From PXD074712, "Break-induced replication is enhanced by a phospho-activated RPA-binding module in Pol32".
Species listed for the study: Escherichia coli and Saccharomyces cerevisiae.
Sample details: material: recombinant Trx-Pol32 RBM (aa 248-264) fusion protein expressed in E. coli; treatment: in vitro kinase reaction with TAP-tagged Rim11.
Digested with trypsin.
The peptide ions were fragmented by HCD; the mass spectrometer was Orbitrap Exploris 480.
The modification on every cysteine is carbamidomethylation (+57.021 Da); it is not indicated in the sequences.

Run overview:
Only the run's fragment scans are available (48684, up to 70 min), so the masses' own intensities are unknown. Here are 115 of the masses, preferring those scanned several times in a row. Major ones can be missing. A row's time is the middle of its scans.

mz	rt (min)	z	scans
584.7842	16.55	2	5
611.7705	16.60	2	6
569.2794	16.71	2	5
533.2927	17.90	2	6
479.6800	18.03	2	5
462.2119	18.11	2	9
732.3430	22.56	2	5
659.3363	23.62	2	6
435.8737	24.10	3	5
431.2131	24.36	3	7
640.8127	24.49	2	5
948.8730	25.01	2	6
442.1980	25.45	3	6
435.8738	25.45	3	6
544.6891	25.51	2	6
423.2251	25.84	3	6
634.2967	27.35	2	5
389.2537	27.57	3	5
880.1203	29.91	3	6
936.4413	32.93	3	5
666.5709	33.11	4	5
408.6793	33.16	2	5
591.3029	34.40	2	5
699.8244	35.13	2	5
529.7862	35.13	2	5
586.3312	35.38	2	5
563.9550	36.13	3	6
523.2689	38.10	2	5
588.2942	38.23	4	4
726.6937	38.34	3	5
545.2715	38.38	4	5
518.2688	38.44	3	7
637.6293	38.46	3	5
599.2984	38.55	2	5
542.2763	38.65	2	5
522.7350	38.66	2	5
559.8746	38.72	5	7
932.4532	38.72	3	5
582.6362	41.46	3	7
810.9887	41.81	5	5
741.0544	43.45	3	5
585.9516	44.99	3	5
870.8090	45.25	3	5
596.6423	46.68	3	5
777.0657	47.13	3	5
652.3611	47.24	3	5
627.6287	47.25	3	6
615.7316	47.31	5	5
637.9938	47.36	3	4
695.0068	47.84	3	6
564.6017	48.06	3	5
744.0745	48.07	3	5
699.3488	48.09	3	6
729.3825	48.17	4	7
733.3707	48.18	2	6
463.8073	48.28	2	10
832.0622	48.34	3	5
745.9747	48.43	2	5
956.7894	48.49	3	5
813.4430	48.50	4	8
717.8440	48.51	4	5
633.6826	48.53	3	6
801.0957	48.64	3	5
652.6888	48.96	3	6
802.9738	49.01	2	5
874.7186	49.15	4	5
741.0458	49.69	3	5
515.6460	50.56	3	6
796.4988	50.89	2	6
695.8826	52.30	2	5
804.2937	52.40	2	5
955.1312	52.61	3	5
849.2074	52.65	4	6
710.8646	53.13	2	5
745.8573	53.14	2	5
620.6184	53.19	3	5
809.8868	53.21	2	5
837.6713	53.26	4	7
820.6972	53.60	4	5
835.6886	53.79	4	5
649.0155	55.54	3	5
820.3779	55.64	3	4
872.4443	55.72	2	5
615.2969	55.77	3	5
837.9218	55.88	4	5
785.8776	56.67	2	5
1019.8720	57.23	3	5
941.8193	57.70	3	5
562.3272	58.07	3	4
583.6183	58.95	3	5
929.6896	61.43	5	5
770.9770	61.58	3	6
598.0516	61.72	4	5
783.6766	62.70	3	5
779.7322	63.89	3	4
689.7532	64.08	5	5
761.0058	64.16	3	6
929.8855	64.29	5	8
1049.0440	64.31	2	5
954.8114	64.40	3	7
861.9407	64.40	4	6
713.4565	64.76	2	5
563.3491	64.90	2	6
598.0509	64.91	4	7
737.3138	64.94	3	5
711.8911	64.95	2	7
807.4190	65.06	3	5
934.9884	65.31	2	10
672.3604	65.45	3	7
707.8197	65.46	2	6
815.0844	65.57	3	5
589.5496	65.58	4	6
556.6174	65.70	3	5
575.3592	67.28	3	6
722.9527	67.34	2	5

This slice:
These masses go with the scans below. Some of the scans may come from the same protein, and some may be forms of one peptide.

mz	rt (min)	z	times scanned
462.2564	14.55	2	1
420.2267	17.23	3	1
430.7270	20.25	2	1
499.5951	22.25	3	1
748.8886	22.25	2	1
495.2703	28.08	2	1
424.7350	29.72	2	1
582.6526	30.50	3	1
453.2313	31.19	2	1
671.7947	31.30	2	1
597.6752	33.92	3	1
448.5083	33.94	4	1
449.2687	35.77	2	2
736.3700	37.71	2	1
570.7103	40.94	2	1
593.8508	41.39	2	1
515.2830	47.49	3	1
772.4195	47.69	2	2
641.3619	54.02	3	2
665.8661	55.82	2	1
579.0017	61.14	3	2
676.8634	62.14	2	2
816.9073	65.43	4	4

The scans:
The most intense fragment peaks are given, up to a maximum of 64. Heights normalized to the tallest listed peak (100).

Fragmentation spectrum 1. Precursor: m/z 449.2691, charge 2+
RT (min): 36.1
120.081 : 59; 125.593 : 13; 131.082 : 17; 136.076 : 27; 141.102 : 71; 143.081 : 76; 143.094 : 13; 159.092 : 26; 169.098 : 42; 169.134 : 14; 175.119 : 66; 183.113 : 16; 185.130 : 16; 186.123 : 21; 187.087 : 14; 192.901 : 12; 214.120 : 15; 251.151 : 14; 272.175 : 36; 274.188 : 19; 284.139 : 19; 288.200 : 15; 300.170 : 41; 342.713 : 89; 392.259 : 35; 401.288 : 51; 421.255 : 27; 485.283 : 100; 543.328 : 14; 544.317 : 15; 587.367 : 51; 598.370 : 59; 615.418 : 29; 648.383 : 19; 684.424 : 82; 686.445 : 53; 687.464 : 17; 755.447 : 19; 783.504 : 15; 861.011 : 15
Candidates:
1. AAAPWILR	very high
Protein: Uncharacterized HTH-type transcriptional regulator YeiE (yeiE, P0ACR6)
Peak assignments:
- 342.71: y5++
- 684.42: y5+
- 143.08: b2+
- 175.12: y1+
- 587.37: y4+
- 401.29: y3+
- 159.09: imm(W)
- 186.12: a3+
- 755.45: y6+
- 288.20: y2+
- 214.12: b3+

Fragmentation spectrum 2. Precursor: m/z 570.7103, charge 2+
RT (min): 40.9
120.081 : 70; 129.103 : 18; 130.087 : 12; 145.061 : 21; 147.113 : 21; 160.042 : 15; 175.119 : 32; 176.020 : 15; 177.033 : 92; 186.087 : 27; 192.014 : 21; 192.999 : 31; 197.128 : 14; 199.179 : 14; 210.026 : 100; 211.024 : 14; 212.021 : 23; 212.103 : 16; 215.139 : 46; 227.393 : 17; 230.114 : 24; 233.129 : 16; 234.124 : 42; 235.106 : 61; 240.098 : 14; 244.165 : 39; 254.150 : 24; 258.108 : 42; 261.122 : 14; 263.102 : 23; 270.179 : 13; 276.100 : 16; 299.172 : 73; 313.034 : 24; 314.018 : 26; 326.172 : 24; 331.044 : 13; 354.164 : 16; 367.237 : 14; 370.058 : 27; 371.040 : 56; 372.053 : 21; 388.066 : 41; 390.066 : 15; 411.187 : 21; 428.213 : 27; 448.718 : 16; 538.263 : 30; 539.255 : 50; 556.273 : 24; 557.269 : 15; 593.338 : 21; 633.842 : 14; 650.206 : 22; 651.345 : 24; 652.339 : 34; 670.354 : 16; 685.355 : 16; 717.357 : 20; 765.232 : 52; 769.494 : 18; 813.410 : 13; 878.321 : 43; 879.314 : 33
Candidates: no reliable match

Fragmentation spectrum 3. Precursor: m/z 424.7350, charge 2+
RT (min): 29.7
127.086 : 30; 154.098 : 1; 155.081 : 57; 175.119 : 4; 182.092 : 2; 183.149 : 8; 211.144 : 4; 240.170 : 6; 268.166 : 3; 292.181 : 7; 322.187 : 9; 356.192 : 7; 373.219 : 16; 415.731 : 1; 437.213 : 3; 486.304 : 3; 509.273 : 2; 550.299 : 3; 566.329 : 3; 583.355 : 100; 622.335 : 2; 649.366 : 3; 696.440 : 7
Candidates:
1. QAVLDFR	high
Protein: Uncharacterized HTH-type transcriptional regulator YeiE (yeiE, P0ACR6)
Peak assignments:
- 322.19: y2+
- 175.12: y1+
- 550.30: y4+
- 437.21: y3+
- 649.37: y5+
- 182.09: b2-H2O+
- 509.27: b5-H2O+
- 415.73: precursor-H2O++

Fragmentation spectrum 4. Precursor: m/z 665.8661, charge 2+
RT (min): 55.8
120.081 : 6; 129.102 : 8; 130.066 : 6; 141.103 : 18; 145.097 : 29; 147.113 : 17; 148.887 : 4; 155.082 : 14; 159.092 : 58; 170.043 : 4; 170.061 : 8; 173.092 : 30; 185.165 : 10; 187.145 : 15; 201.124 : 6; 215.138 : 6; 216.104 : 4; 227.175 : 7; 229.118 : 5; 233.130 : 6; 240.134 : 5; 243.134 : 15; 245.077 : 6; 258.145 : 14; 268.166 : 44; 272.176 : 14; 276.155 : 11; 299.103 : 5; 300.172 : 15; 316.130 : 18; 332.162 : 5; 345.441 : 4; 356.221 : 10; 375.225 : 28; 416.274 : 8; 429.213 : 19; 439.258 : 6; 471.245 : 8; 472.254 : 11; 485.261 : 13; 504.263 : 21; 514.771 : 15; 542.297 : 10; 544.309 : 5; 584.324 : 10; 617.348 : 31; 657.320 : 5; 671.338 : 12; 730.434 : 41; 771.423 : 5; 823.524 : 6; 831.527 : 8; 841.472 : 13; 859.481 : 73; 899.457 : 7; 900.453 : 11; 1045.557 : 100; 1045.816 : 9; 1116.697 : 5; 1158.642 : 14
Candidates:
1. ATIWELLEVEK	very high
Protein: Methionine synthase (metH, P13009)
Peak assignments:
- 1045.56: y8+
- 859.48: y7+
- 159.09: imm(W)
- 268.17: b3-H2O+
- 730.43: y6+
- 617.35: y5+
- 173.09: b2+
- 145.10: a2+
- 375.23: y3+
- 504.26: y4+
- 429.21: IWE internal
- 316.13: WE internal
- 147.11: y1+
- 514.77: y8-NH3++
- 243.13: EL internal
- 300.17: y5-H2O++
- 187.15: TI-CO internal
- 258.15: y2-H2O+
- 155.08: b2-H2O+
- 1158.64: y9+
- 841.47: y7-H2O+
- 485.26: ELLE internal
- 472.25: b4+
- 276.16: y2+
- 356.22: ELL internal
- 542.30: IWEL internal
- 471.25: LEVE internal
- 129.10: y1-H2O+
- 227.18: LL internal
- 215.14: TI internal
- 201.12: EV-CO internal
- 229.12: EV internal

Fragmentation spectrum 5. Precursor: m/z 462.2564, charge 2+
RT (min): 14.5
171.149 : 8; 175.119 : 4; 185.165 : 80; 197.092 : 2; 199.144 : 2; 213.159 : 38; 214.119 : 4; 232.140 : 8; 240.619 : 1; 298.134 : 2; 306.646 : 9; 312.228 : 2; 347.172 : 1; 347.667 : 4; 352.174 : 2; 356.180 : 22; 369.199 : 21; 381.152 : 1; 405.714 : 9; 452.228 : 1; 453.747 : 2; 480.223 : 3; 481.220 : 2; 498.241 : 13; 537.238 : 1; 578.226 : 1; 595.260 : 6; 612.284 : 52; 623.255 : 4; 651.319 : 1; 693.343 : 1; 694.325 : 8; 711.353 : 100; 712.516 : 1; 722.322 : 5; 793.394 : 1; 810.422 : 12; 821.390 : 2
Candidates:
1. LVVNEHGR	very high
Protein: Uncharacterized HTH-type transcriptional regulator YeiE (yeiE, P0ACR6)
Peak assignments:
- 711.35: y6+
- 185.17: a2+
- 612.28: y5+
- 213.16: b2+
- 356.18: y6++
- 369.20: y3+
- 498.24: y4+
- 810.42: y7+
- 306.65: y5++
- 405.71: y7++
- 694.33: y6-NH3+
- 171.15: VV-CO internal
- 232.14: y2+
- 595.26: y5-NH3+
- 175.12: y1+
- 214.12: VN internal
- 347.67: y6-NH3++
- 480.22: VNEH internal
- 298.13: y5-NH3++
- 312.23: b3+
- 481.22: y4-NH3+
- 199.14: VV internal
- 352.17: y3-NH3+
- 453.75: precursor-NH3++
- 693.34: y6-H2O+
- 793.39: y7-NH3+
- 347.17: y6-H2O++
- 240.62: y4-H2O++
- 381.15: NEH internal

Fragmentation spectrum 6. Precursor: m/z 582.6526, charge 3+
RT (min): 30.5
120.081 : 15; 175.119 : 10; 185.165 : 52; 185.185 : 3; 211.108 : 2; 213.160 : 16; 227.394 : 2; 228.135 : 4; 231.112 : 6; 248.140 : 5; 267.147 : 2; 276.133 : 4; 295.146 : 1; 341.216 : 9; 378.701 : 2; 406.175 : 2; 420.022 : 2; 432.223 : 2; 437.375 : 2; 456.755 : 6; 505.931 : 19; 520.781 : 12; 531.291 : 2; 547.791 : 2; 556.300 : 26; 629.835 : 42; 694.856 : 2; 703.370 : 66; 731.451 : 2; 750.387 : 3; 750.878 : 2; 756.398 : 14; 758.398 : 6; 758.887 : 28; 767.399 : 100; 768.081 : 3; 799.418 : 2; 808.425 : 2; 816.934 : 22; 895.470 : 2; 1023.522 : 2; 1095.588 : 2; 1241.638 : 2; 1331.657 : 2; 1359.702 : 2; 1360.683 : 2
Candidates:
1. IVQFFAQRPQVQER	very high
Protein: GTP cyclohydrolase 1 (folE, P0A6T7)
Peak assignments:
- 767.40: y12++
- 703.37: y11++
- 185.17: a2+
- 629.84: y10++
- 758.89: y12-NH3++
- 556.30: y9++
- 816.93: y13++
- 213.16: b2+
- 120.08: imm(F)
- 756.40: y6+
- 520.78: y8++
- 175.12: y1+
- 341.22: b3+
- 758.40: y12-H2O++
- 456.76: y7++
- 248.14: QF-CO internal
- 228.14: VQ internal
- 276.13: QF internal
- 1023.52: y8-NH3+
- 267.15: FF-CO internal
- 895.47: y7-NH3+
- 694.86: y11-NH3++
- 547.79: y9-NH3++
- 808.43: y13-NH3++
- 378.70: y6++
- 1241.64: y10-NH3+
- 531.29: y4+
- 432.22: y3+
- 295.15: FF internal

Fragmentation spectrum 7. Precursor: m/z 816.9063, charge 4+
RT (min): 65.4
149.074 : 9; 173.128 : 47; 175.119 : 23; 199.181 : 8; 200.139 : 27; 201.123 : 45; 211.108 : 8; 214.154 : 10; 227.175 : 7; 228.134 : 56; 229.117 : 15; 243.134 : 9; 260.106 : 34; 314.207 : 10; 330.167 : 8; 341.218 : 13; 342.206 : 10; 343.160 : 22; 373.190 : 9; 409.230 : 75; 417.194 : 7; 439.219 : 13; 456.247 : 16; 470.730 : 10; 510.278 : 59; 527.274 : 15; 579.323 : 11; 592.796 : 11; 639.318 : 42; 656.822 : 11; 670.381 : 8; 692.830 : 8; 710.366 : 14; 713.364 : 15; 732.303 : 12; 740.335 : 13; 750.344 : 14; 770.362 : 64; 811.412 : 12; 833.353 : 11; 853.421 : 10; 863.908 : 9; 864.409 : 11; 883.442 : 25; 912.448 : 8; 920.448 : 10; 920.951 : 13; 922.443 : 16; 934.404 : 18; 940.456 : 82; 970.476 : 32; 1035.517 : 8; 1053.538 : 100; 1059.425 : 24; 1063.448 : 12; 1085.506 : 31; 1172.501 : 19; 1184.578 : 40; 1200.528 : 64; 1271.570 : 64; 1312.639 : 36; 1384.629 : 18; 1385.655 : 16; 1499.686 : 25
Candidates:
1. SLIAGHMTEIMQLLNLDLADDSLMETPHR	very high
Protein: GTP cyclohydrolase 1 (folE, P0A6T7)
Peak assignments:
- 1053.54: b10+
- 940.46: b9+
- 409.23: y3+
- 1271.57: y11+
- 1200.53: y10+
- 770.36: y6+
- 510.28: y4+
- 228.13: LN internal
- 173.13: a2+
- 201.12: b2+
- 639.32: y5+
- 1184.58: b11+
- 1312.64: b12+
- 260.11: MQ internal
- 970.48: y8+
- 1085.51: y9+
- 200.14: LN-CO internal
- 1499.69: y13+
- 883.44: y7+
- 175.12: y1+
- 343.16: NLD internal
- 922.44: b9-H2O+
- 456.25: LNLD internal
- 527.27: b10++
- 229.12: LD internal
- 713.36: b13++
- 710.37: b7+
- 750.34: y13++
- 341.22: LLN internal
- 920.95: y16++ 13C
- 811.41: b8+
- 592.80: b11++
- 656.82: b12++
- 864.41: y15++ 13C
- 579.32: b6+
- 920.45: y16++
- 314.21: b3+
- 470.73: b9++
- 243.13: EI internal
- 863.91: y15++
- 373.19: IMQ internal
- 692.83: y12++
- 1035.52: b10-H2O+
- 199.18: LI-CO internal
- 227.18: LI internal

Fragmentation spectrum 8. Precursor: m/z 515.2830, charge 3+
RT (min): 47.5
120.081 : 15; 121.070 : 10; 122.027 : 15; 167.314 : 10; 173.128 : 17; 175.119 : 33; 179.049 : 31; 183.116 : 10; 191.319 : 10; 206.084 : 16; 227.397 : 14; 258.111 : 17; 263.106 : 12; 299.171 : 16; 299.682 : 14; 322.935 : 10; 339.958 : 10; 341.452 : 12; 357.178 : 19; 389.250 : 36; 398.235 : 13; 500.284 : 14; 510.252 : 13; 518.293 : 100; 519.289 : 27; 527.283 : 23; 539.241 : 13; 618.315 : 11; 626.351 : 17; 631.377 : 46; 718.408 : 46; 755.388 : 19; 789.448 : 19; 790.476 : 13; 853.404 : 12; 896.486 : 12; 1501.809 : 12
Candidates:
1. LGVQEVEASIETLR	very high
Protein: Methionine synthase (metH, P13009)
Peak assignments:
- 518.29: y4+
- 631.38: y5+
- 718.41: y6+
- 389.25: y3+
- 175.12: y1+
- 527.28: b5+
- 755.39: b7+
- 357.18: VQE internal
- 789.45: y7+
- 626.35: b6+
- 500.28: y4-H2O+
- 398.24: b4+
- 510.25: b5-NH3+

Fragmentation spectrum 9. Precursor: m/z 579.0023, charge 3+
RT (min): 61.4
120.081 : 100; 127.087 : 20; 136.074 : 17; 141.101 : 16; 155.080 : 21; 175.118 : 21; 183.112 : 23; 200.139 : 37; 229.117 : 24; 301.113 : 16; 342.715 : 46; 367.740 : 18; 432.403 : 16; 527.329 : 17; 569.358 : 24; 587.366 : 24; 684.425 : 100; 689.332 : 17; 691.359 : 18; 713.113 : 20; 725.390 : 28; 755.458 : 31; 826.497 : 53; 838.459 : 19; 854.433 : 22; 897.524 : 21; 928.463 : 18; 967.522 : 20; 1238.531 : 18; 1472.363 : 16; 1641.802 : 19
Compared with scan 1, the neutral mass is about 837.46 Da heavier. Shared peaks include scan 1's y1+, y4+, y5+, y5++ and y6+.
Candidates:
1. GPVTLEQLAAAPWILR	very high
Protein: Uncharacterized HTH-type transcriptional regulator YeiE (yeiE, P0ACR6)
Peak assignments:
- 684.43: y5+
- 826.50: y7+
- 342.72: y5++
- 755.46: y6+
- 725.39: b7+
- 569.36: y4-H2O+
- 587.37: y4+
- 175.12: y1+
- 897.52: y8+
- 155.08: b2+
- 127.09: a2+
- 838.46: b8+

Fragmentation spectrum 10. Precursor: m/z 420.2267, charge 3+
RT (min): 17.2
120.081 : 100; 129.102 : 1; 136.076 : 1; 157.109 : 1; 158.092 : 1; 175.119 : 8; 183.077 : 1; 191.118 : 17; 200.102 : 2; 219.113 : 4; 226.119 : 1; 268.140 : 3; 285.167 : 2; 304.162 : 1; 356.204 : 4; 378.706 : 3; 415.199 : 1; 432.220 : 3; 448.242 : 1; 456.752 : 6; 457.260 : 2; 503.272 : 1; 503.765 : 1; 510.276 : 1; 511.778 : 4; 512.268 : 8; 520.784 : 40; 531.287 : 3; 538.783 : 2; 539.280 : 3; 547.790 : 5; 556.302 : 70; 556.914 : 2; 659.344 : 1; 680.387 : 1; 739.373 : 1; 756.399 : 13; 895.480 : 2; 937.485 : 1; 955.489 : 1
Against scan 6, the neutral mass is about 487.28 Da lighter. Recurring here: scan 6's y1+, y3+, y4+, y6+, y6++, y7++, y8++ and y9++.
Candidates:
1. FAQRPQVQER	very high
Protein: GTP cyclohydrolase 1 (folE, P0A6T7)
Peak assignments:
- 120.08: imm(F)
- 556.30: y9++
- 520.78: y8++
- 191.12: a2+
- 756.40: y6+
- 175.12: y1+
- 512.27: y8-NH3++
- 456.75: y7++
- 547.79: y9-NH3++
- 511.78: y8-H2O++
- 356.20: AQR internal
- 219.11: b2+
- 432.22: y3+
- 378.71: y6++
- 531.29: y4+
- 285.17: QR internal
- 200.10: AQ internal
- 895.48: y7-NH3+
- 448.24: y7-NH3++
- 503.27: b4+
- 739.37: y6-NH3+
- 158.09: y1-NH3+
- 304.16: y2+
- 510.28: QRPQ internal
- 157.11: y1-H2O+
- 226.12: PQ internal
- 659.34: y5+

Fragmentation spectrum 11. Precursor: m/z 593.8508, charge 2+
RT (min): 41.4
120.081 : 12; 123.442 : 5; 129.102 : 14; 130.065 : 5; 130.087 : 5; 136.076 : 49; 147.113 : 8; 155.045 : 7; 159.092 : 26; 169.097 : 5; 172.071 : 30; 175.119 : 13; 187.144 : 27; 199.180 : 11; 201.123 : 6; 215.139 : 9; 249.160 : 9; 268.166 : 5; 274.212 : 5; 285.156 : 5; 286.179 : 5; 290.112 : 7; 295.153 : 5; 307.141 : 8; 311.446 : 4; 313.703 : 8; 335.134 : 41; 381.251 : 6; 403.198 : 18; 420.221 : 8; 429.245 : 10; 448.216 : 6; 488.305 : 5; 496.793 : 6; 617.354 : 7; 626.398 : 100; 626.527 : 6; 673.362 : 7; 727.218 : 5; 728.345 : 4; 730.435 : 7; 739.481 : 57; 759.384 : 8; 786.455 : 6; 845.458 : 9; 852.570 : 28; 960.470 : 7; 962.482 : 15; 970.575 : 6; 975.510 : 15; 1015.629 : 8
Candidates:
1. GNYILPAVIAR	very high
Protein: Uncharacterized HTH-type transcriptional regulator YeiE (yeiE, P0ACR6)
Peak assignments:
- 626.40: y6+
- 739.48: y7+
- 136.08: imm(Y)
- 335.13: b3+
- 172.07: b2+
- 852.57: y8+
- 175.12: y1+
- 420.22: a4+
- 313.70: y6++
- 307.14: a3+
- 1015.63: y9+
- 155.05: b2-NH3+
- 448.22: b4+
- 381.25: LPAV internal
- 268.17: PAV internal
- 169.10: PA internal

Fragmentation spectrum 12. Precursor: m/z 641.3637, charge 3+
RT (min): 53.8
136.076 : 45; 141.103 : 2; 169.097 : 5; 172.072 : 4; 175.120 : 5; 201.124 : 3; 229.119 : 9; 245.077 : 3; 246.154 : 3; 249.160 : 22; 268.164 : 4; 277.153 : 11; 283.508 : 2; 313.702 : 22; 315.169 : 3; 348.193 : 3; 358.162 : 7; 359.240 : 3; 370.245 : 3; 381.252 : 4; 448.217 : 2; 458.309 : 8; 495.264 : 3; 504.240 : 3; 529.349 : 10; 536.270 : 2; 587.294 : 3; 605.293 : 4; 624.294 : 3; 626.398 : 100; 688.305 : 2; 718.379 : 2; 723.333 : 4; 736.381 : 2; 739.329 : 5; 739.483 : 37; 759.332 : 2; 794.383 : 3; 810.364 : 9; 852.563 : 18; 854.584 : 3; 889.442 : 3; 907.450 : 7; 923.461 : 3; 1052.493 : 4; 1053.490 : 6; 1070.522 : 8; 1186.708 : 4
Against scan 11, the neutral mass is about 735.38 Da heavier. The peaks in common include scan 11's y1+, y6+, y6++, y7+ and y8+. Moved by the same mass: that scan's b2+ to 907.45 (b9+ here), b3+ to 1070.52 (b10+ here).
Candidates:
1. IYASSTIGNYILPAVIAR	very high
Protein: Uncharacterized HTH-type transcriptional regulator YeiE (yeiE, P0ACR6)
Peak assignments:
- 626.40: y6+
- 136.08: imm(Y)
- 739.48: y7+
- 313.70: y6++
- 249.16: a2+
- 852.56: y8+
- 277.15: b2+
- 529.35: y5+
- 1070.52: b10+
- 458.31: y4+
- 907.45: b9+
- 1053.49: b10-NH3+
- 169.10: PA internal
- 175.12: y1+
- 268.16: PAV internal
- 1186.71: y11+
- 1052.49: b10-H2O+
- 381.25: LPAV internal
- 605.29: b6-H2O+
- 172.07: GN internal
- 889.44: b9-H2O+
- 246.15: y2+
- 348.19: b3+
- 370.25: y7++
- 504.24: b5-H2O+
- 359.24: y3+
- 448.22: IGNY internal
- 736.38: b7+
- 718.38: b7-H2O+
- 141.10: PA-CO internal

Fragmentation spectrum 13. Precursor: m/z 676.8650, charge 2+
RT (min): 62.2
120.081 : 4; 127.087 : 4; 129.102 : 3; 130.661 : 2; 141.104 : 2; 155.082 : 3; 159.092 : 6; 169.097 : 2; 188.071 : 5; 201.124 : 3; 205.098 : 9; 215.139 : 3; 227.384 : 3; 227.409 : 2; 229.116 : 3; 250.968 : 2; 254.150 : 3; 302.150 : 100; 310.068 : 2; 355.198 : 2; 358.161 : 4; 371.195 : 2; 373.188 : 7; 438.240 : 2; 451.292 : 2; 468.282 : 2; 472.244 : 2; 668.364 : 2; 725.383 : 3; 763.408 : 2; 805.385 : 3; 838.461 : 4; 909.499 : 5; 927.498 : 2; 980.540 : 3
Against scan 9, the neutral mass is about 382.27 Da lighter. Shared peaks include that scan's b2+, b7+ and b8+. Shifted by that mass: scan 9's y4+ to 205.10 (y1+ here), y5+ to 302.15 (y2+ here), y6+ to 373.19 (y3+ here).
Candidates:
1. GPVTLEQLAAAPW	very high
Protein: Uncharacterized HTH-type transcriptional regulator YeiE (yeiE, P0ACR6)
Peak assignments:
- 302.15: y2+
- 205.10: y1+
- 373.19: y3+
- 159.09: imm(W)
- 909.50: b9+
- 127.09: a2+
- 838.46: b8+
- 155.08: b2+
- 201.12: VT internal
- 725.38: b7+
- 254.15: b3+
- 215.14: TL internal
- 980.54: b10+
- 472.24: TLEQ internal
- 141.10: AP-CO internal
- 468.28: b5+
- 668.36: PVTLEQ internal
- 355.20: b4+
- 169.10: AP internal
- 371.20: LEQ internal

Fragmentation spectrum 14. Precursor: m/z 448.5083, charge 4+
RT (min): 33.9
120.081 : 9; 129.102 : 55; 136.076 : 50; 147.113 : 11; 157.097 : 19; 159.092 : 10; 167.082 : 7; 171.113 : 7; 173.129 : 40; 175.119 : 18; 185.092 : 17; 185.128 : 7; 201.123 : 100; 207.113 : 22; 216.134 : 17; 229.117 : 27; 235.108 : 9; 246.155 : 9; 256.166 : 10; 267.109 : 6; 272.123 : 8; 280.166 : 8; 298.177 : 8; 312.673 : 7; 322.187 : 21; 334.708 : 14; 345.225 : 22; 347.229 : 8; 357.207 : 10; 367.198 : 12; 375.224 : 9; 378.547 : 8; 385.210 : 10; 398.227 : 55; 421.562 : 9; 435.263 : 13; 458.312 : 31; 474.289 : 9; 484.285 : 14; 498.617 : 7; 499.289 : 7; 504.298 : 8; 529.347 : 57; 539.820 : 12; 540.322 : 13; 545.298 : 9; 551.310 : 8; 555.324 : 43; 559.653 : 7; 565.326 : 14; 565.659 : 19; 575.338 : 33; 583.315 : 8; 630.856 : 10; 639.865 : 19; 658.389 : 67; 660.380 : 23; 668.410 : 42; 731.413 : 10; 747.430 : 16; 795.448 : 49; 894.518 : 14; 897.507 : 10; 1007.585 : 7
Candidates:
1. PSLSKEAALVHEALVAR	very high
Protein: GTP cyclohydrolase 1 (folE, P0A6T7)
Peak assignments:
- 201.12: SL internal
- 658.39: y6+
- 529.35: y5+
- 398.23: y7++
- 795.45: y7+
- 173.13: SL-CO internal
- 575.34: y11++
- 458.31: y4+
- 345.23: y3+
- 639.87: y12++
- 157.10: a2+
- 565.66: y16+++ 13C
- 175.12: y1+
- 185.09: b2+
- 216.13: SK internal
- 747.43: y14++
- 565.33: y16+++
- 894.52: y8+
- 540.32: y10++ 13C
- 539.82: y10++
- 367.20: b4-H2O+
- 630.86: y12-H2O++
- 897.51: b9+
- 385.21: b4+
- 256.17: AAL internal
- 246.16: y2+
- 421.56: b12+++
- 280.17: b3-H2O+
- 504.30: y9++
- 378.55: b11+++
- 272.12: EAA internal
- 298.18: b3+
- 312.67: b6-H2O++
- 498.62: y14+++
- 1007.59: y9+
- 171.11: VA internal
- 185.13: AL internal
- 167.08: b2-H2O+
- 267.11: HE internal

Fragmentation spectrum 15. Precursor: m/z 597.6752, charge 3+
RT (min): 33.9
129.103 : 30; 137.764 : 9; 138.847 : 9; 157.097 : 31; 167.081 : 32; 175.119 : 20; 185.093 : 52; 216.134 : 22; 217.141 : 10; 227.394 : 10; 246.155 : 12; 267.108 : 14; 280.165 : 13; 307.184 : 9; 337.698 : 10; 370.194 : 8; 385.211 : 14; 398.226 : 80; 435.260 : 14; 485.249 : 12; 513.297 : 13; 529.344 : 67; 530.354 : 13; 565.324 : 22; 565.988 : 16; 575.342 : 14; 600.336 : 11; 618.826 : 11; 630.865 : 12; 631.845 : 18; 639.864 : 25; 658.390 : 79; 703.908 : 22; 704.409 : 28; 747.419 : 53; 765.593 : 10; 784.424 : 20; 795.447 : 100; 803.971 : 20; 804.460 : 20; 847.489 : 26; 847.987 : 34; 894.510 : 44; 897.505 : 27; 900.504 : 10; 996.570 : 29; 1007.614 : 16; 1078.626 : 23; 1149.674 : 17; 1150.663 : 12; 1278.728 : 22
The same neutral mass as scan 14, at another charge and at about the same time. The peaks in common include scan 14's y6+, y7+, y7++, y8+, y11++, y12++, y14++ and y16+++.
Candidates:
1. PSLSKEAALVHEALVAR	very high
Protein: GTP cyclohydrolase 1 (folE, P0A6T7)
Peak assignments:
- 795.45: y7+
- 398.23: y7++
- 658.39: y6+
- 529.34: y5+
- 747.42: y14++
- 185.09: b2+
- 894.51: y8+
- 847.99: y16++ 13C
- 167.08: b2-H2O+
- 157.10: a2+
- 996.57: b10+
- 704.41: y13++ 13C
- 897.51: b9+
- 847.49: y16++
- 639.86: y12++
- 1078.63: y10+
- 703.91: y13++
- 565.32: y16+++
- 1278.73: y12+
- 216.13: SK internal
- 175.12: y1+
- 784.42: b8+
- 803.97: y15++
- 631.85: b12++
- 1149.67: y11+
- 1007.61: y9+
- 575.34: y11++
- 267.11: HE internal
- 385.21: b4+
- 513.30: b5+
- 280.17: b3-H2O+
- 630.87: y12-H2O++
- 246.16: y2+

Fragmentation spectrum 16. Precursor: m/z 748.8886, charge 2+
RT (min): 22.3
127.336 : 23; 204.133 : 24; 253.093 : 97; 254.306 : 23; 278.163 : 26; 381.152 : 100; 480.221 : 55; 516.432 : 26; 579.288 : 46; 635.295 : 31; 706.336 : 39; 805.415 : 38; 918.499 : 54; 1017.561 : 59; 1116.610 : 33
Candidates:
1. DHQVVIVAGETGSGK	very high
Protein: ATP-dependent RNA helicase HrpA (hrpA, P43329)
Peak assignments:
- 381.15: b3+
- 253.09: b2+
- 1017.56: y11+
- 480.22: b4+
- 918.50: y10+
- 579.29: b5+
- 706.34: y8+
- 805.42: y9+
- 1116.61: y12+
- 635.30: y7+
- 204.13: y2+

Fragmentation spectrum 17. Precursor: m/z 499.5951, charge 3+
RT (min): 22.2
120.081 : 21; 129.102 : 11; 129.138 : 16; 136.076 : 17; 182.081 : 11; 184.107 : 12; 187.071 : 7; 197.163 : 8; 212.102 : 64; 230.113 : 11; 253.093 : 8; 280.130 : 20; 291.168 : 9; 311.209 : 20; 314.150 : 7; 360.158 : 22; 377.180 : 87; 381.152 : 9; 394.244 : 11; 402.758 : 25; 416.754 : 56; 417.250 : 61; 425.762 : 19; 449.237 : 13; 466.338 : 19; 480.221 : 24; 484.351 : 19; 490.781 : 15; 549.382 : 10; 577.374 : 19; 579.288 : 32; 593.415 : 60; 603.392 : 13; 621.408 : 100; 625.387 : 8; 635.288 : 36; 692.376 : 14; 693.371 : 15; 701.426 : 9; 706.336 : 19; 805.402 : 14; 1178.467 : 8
The same neutral mass as scan 16, at another charge and at about the same time. The peaks in common include scan 16's b2+, b3+, b4+, b5+, y7+, y8+ and y9+.
Candidates:
1. DHQVVIVAGETGSGK	very high
Protein: ATP-dependent RNA helicase HrpA (hrpA, P43329)
Peak assignments:
- 635.29: y7+
- 579.29: b5+
- 480.22: b4+
- 706.34: y8+
- 692.38: b6+
- 805.40: y9+
- 449.24: y5+
- 129.10: y1-H2O+
- 291.17: y3+
- 381.15: b3+
- 253.09: b2+

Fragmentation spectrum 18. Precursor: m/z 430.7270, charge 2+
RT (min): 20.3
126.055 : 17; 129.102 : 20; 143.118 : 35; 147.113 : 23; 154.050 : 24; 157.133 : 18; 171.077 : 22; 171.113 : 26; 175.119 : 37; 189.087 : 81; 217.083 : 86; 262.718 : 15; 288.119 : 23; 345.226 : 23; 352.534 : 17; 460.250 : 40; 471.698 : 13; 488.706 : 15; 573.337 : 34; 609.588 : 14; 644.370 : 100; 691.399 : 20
Candidates:
1. SEALDVAR	very high
Protein: Methionine synthase (metH, P13009)
Peak assignments:
- 644.37: y6+
- 217.08: b2+
- 189.09: a2+
- 460.25: y4+
- 175.12: y1+
- 143.12: VA-CO internal
- 573.34: y5+
- 171.11: VA internal
- 288.12: b3+
- 345.23: y3+

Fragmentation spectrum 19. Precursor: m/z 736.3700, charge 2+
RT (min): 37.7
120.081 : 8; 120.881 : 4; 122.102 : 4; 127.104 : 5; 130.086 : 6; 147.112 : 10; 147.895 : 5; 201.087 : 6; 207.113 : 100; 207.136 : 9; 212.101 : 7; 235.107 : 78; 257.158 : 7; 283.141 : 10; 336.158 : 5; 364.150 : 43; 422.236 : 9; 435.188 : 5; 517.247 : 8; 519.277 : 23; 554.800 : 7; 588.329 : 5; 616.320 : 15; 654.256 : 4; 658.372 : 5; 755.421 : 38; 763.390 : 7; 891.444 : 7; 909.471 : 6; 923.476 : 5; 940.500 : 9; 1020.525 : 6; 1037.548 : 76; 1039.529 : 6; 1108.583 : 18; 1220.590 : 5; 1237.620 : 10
Candidates:
1. SFEAPNAPHVFQK	very high
Protein: Protein-export protein SecB (secB, P0AG88)
Peak assignments:
- 207.11: a2+
- 235.11: b2+
- 1037.55: y9+
- 364.15: b3+
- 755.42: y6+
- 519.28: y9++
- 1108.58: y10+
- 616.32: PNAPHV internal
- 283.14: APN internal
- 1237.62: y11+
- 147.11: y1+
- 940.50: y8+
- 422.24: y3+
- 517.25: b10-NH3++
- 120.08: imm(F)
- 554.80: y10++
- 212.10: PN internal
- 257.16: y2-H2O+
- 1020.53: y9-NH3+
- 201.09: EA internal
- 130.09: y1-NH3+
- 435.19: b4+
- 923.48: y8-NH3+
- 1220.59: y11-NH3+
- 336.16: a3+
- 658.37: y5+

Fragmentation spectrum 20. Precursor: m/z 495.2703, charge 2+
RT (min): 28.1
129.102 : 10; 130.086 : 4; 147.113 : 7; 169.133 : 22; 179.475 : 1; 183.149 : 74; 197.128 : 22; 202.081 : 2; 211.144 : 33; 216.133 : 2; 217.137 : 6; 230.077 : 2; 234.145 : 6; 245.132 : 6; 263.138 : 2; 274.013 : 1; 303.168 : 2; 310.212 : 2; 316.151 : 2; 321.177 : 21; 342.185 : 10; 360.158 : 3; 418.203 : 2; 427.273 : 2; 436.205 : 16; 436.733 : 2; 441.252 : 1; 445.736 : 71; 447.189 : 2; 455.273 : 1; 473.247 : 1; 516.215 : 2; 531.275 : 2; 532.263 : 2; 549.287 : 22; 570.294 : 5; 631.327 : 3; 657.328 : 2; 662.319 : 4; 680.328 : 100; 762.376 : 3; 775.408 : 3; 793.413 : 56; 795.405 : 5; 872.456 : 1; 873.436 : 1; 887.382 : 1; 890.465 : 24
Candidates:
1. VPIMIDSSK	very high
Protein: Methionine synthase (metH, P13009)
Peak assignments:
- 680.33: y6+
- 183.15: PI-CO internal
- 445.74: y8++
- 793.41: y7+
- 211.14: PI internal
- 890.47: y8+
- 197.13: b2+
- 169.13: a2+
- 549.29: y5+
- 321.18: y3+
- 436.21: y4+
- 342.19: PIM internal
- 129.10: y1-H2O+
- 147.11: y1+
- 217.14: IM-CO internal
- 234.15: y2+
- 245.13: IM internal
- 570.29: PIMID internal
- 130.09: y1-NH3+
- 662.32: y6-H2O+
- 360.16: MID internal
- 775.41: y7-H2O+
- 310.21: b3+
- 531.28: y5-H2O+
- 303.17: y3-H2O+
- 532.26: y5-NH3+
- 436.73: y8-H2O++
- 216.13: y2-H2O+
- 316.15: IDS internal
- 447.19: MIDS internal
- 657.33: PIMIDS internal
- 872.46: y8-H2O+
- 441.25: b4+
- 873.44: y8-NH3+

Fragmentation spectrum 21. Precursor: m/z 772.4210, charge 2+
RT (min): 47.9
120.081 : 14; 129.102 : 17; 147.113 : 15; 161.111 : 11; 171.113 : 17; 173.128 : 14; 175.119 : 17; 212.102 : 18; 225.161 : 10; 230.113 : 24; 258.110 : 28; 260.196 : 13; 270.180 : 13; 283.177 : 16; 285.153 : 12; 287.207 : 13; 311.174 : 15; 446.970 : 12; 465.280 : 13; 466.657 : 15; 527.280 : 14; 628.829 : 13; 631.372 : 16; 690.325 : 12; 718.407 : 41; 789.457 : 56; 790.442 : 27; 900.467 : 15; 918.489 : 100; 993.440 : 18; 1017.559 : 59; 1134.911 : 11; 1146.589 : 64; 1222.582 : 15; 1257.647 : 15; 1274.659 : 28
Same neutral mass as scan 8, at another charge and at about the same time. Shared peaks include that scan's b5+, y1+, y5+, y6+ and y7+.
Candidates:
1. LGVQEVEASIETLR	very high
Protein: Methionine synthase (metH, P13009)
Peak assignments:
- 918.49: y8+
- 1146.59: y10+
- 1017.56: y9+
- 789.46: y7+
- 718.41: y6+
- 1274.66: y11+
- 258.11: QE internal
- 230.11: QE-CO internal
- 171.11: b2+
- 175.12: y1+
- 631.37: y5+
- 1257.65: y11-NH3+
- 900.47: y8-H2O+
- 527.28: b5+
- 270.18: b3+
- 628.83: y11-H2O++

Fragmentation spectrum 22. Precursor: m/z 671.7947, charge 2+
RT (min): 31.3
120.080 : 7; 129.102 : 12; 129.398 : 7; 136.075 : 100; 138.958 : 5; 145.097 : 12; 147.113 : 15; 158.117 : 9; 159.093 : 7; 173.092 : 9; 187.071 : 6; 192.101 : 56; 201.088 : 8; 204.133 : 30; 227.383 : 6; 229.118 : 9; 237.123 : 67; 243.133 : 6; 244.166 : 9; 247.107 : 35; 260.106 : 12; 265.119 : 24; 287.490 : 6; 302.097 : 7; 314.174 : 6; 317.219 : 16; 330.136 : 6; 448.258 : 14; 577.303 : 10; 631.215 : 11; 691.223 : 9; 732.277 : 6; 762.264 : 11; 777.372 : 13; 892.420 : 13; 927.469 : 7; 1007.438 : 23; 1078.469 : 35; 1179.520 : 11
Candidates:
1. YTADDAEEMIGK	very high
Protein: Outer-membrane lipoprotein LolB (lolB, P61321)
Peak assignments:
- 136.08: imm(Y)
- 237.12: a2+
- 1078.47: y10+
- 247.11: b2-H2O+
- 204.13: y2+
- 265.12: b2+
- 1007.44: y9+
- 317.22: y3+
- 147.11: y1+
- 448.26: y4+
- 777.37: y7+
- 892.42: y8+
- 145.10: TA-CO internal
- 129.10: y1-H2O+
- 1179.52: y11+
- 577.30: y5+
- 173.09: TA internal
- 201.09: AE internal
- 302.10: ADD internal
- 187.07: AD internal

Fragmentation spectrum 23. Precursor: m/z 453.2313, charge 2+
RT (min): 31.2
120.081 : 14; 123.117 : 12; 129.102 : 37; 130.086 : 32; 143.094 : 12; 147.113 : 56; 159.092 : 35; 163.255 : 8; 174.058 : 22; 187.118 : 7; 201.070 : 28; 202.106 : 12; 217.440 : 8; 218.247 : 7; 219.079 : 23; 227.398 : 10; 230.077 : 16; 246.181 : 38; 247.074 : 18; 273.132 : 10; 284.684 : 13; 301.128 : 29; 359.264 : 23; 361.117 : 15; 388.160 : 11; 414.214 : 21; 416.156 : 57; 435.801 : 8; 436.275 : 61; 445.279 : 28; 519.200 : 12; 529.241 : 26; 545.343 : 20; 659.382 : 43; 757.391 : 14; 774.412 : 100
Candidates:
1. MDNWIVK	very high
Protein: Outer-membrane lipoprotein LolB (lolB, P61321)
Peak assignments:
- 774.41: y6+
- 416.16: DNW internal
- 147.11: y1+
- 659.38: y5+
- 246.18: y2+
- 129.10: y1-H2O+
- 159.09: imm(W)
- 130.09: y1-NH3+
- 301.13: NW internal
- 529.24: DNWI internal
- 359.26: y3+
- 219.08: a2+
- 414.21: NWI internal
- 545.34: y4+
- 247.07: b2+
- 230.08: DN internal
- 361.12: b3+
- 757.39: y6-NH3+
- 273.13: NW-CO internal

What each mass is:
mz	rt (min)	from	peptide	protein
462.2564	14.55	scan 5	LVVNEHGR	yeiE
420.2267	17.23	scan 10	FAQRPQVQER	folE
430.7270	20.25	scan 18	SEALDVAR	metH
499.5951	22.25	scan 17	DHQVVIVAGETGSGK	hrpA
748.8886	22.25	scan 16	DHQVVIVAGETGSGK	hrpA
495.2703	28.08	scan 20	VPIMIDSSK	metH
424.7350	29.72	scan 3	QAVLDFR	yeiE
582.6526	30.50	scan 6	IVQFFAQRPQVQER	folE
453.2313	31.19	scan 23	MDNWIVK	lolB
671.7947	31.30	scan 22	YTADDAEEMIGK	lolB
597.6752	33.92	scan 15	PSLSKEAALVHEALVAR	folE
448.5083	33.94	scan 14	PSLSKEAALVHEALVAR	folE
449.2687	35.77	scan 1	AAAPWILR	yeiE
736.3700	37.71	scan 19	SFEAPNAPHVFQK	secB
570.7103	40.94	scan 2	unlabelled	-
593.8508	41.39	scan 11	GNYILPAVIAR	yeiE
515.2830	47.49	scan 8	LGVQEVEASIETLR	metH
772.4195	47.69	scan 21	LGVQEVEASIETLR	metH
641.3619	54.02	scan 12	IYASSTIGNYILPAVIAR	yeiE
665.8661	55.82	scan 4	ATIWELLEVEK	metH
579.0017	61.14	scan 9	GPVTLEQLAAAPWILR	yeiE
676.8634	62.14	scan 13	GPVTLEQLAAAPW	yeiE
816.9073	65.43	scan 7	SLIAGHMTEIMQLLNLDLADDSLMETPHR	folE

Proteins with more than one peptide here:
- Scans 1, 3, 5, 9, 11, 12 and 13: 7 peptides of Uncharacterized HTH-type transcriptional regulator YeiE (yeiE, P0ACR6). These scans cover residues 57-64, 93-110, 132-138 and 176-191 of its 293 residues.
- Scans 4, 8, 18, 20 and 21: 4 peptides of Methionine synthase (metH, P13009). These scans cover residues 381-388, 429-437, 929-942 and 1149-1159 of its 1227 residues.
- Scans 6, 7, 10, 14 and 15: 4 peptides of GTP cyclohydrolase 1 (folE, P0A6T7). These scans cover residues 2-18, 38-66 and 141-154 of its 222 residues.
- Scans 22 and 23: 2 peptides of Outer-membrane lipoprotein LolB (lolB, P61321). These scans cover residues 113-124 and 201-207 of its 207 residues.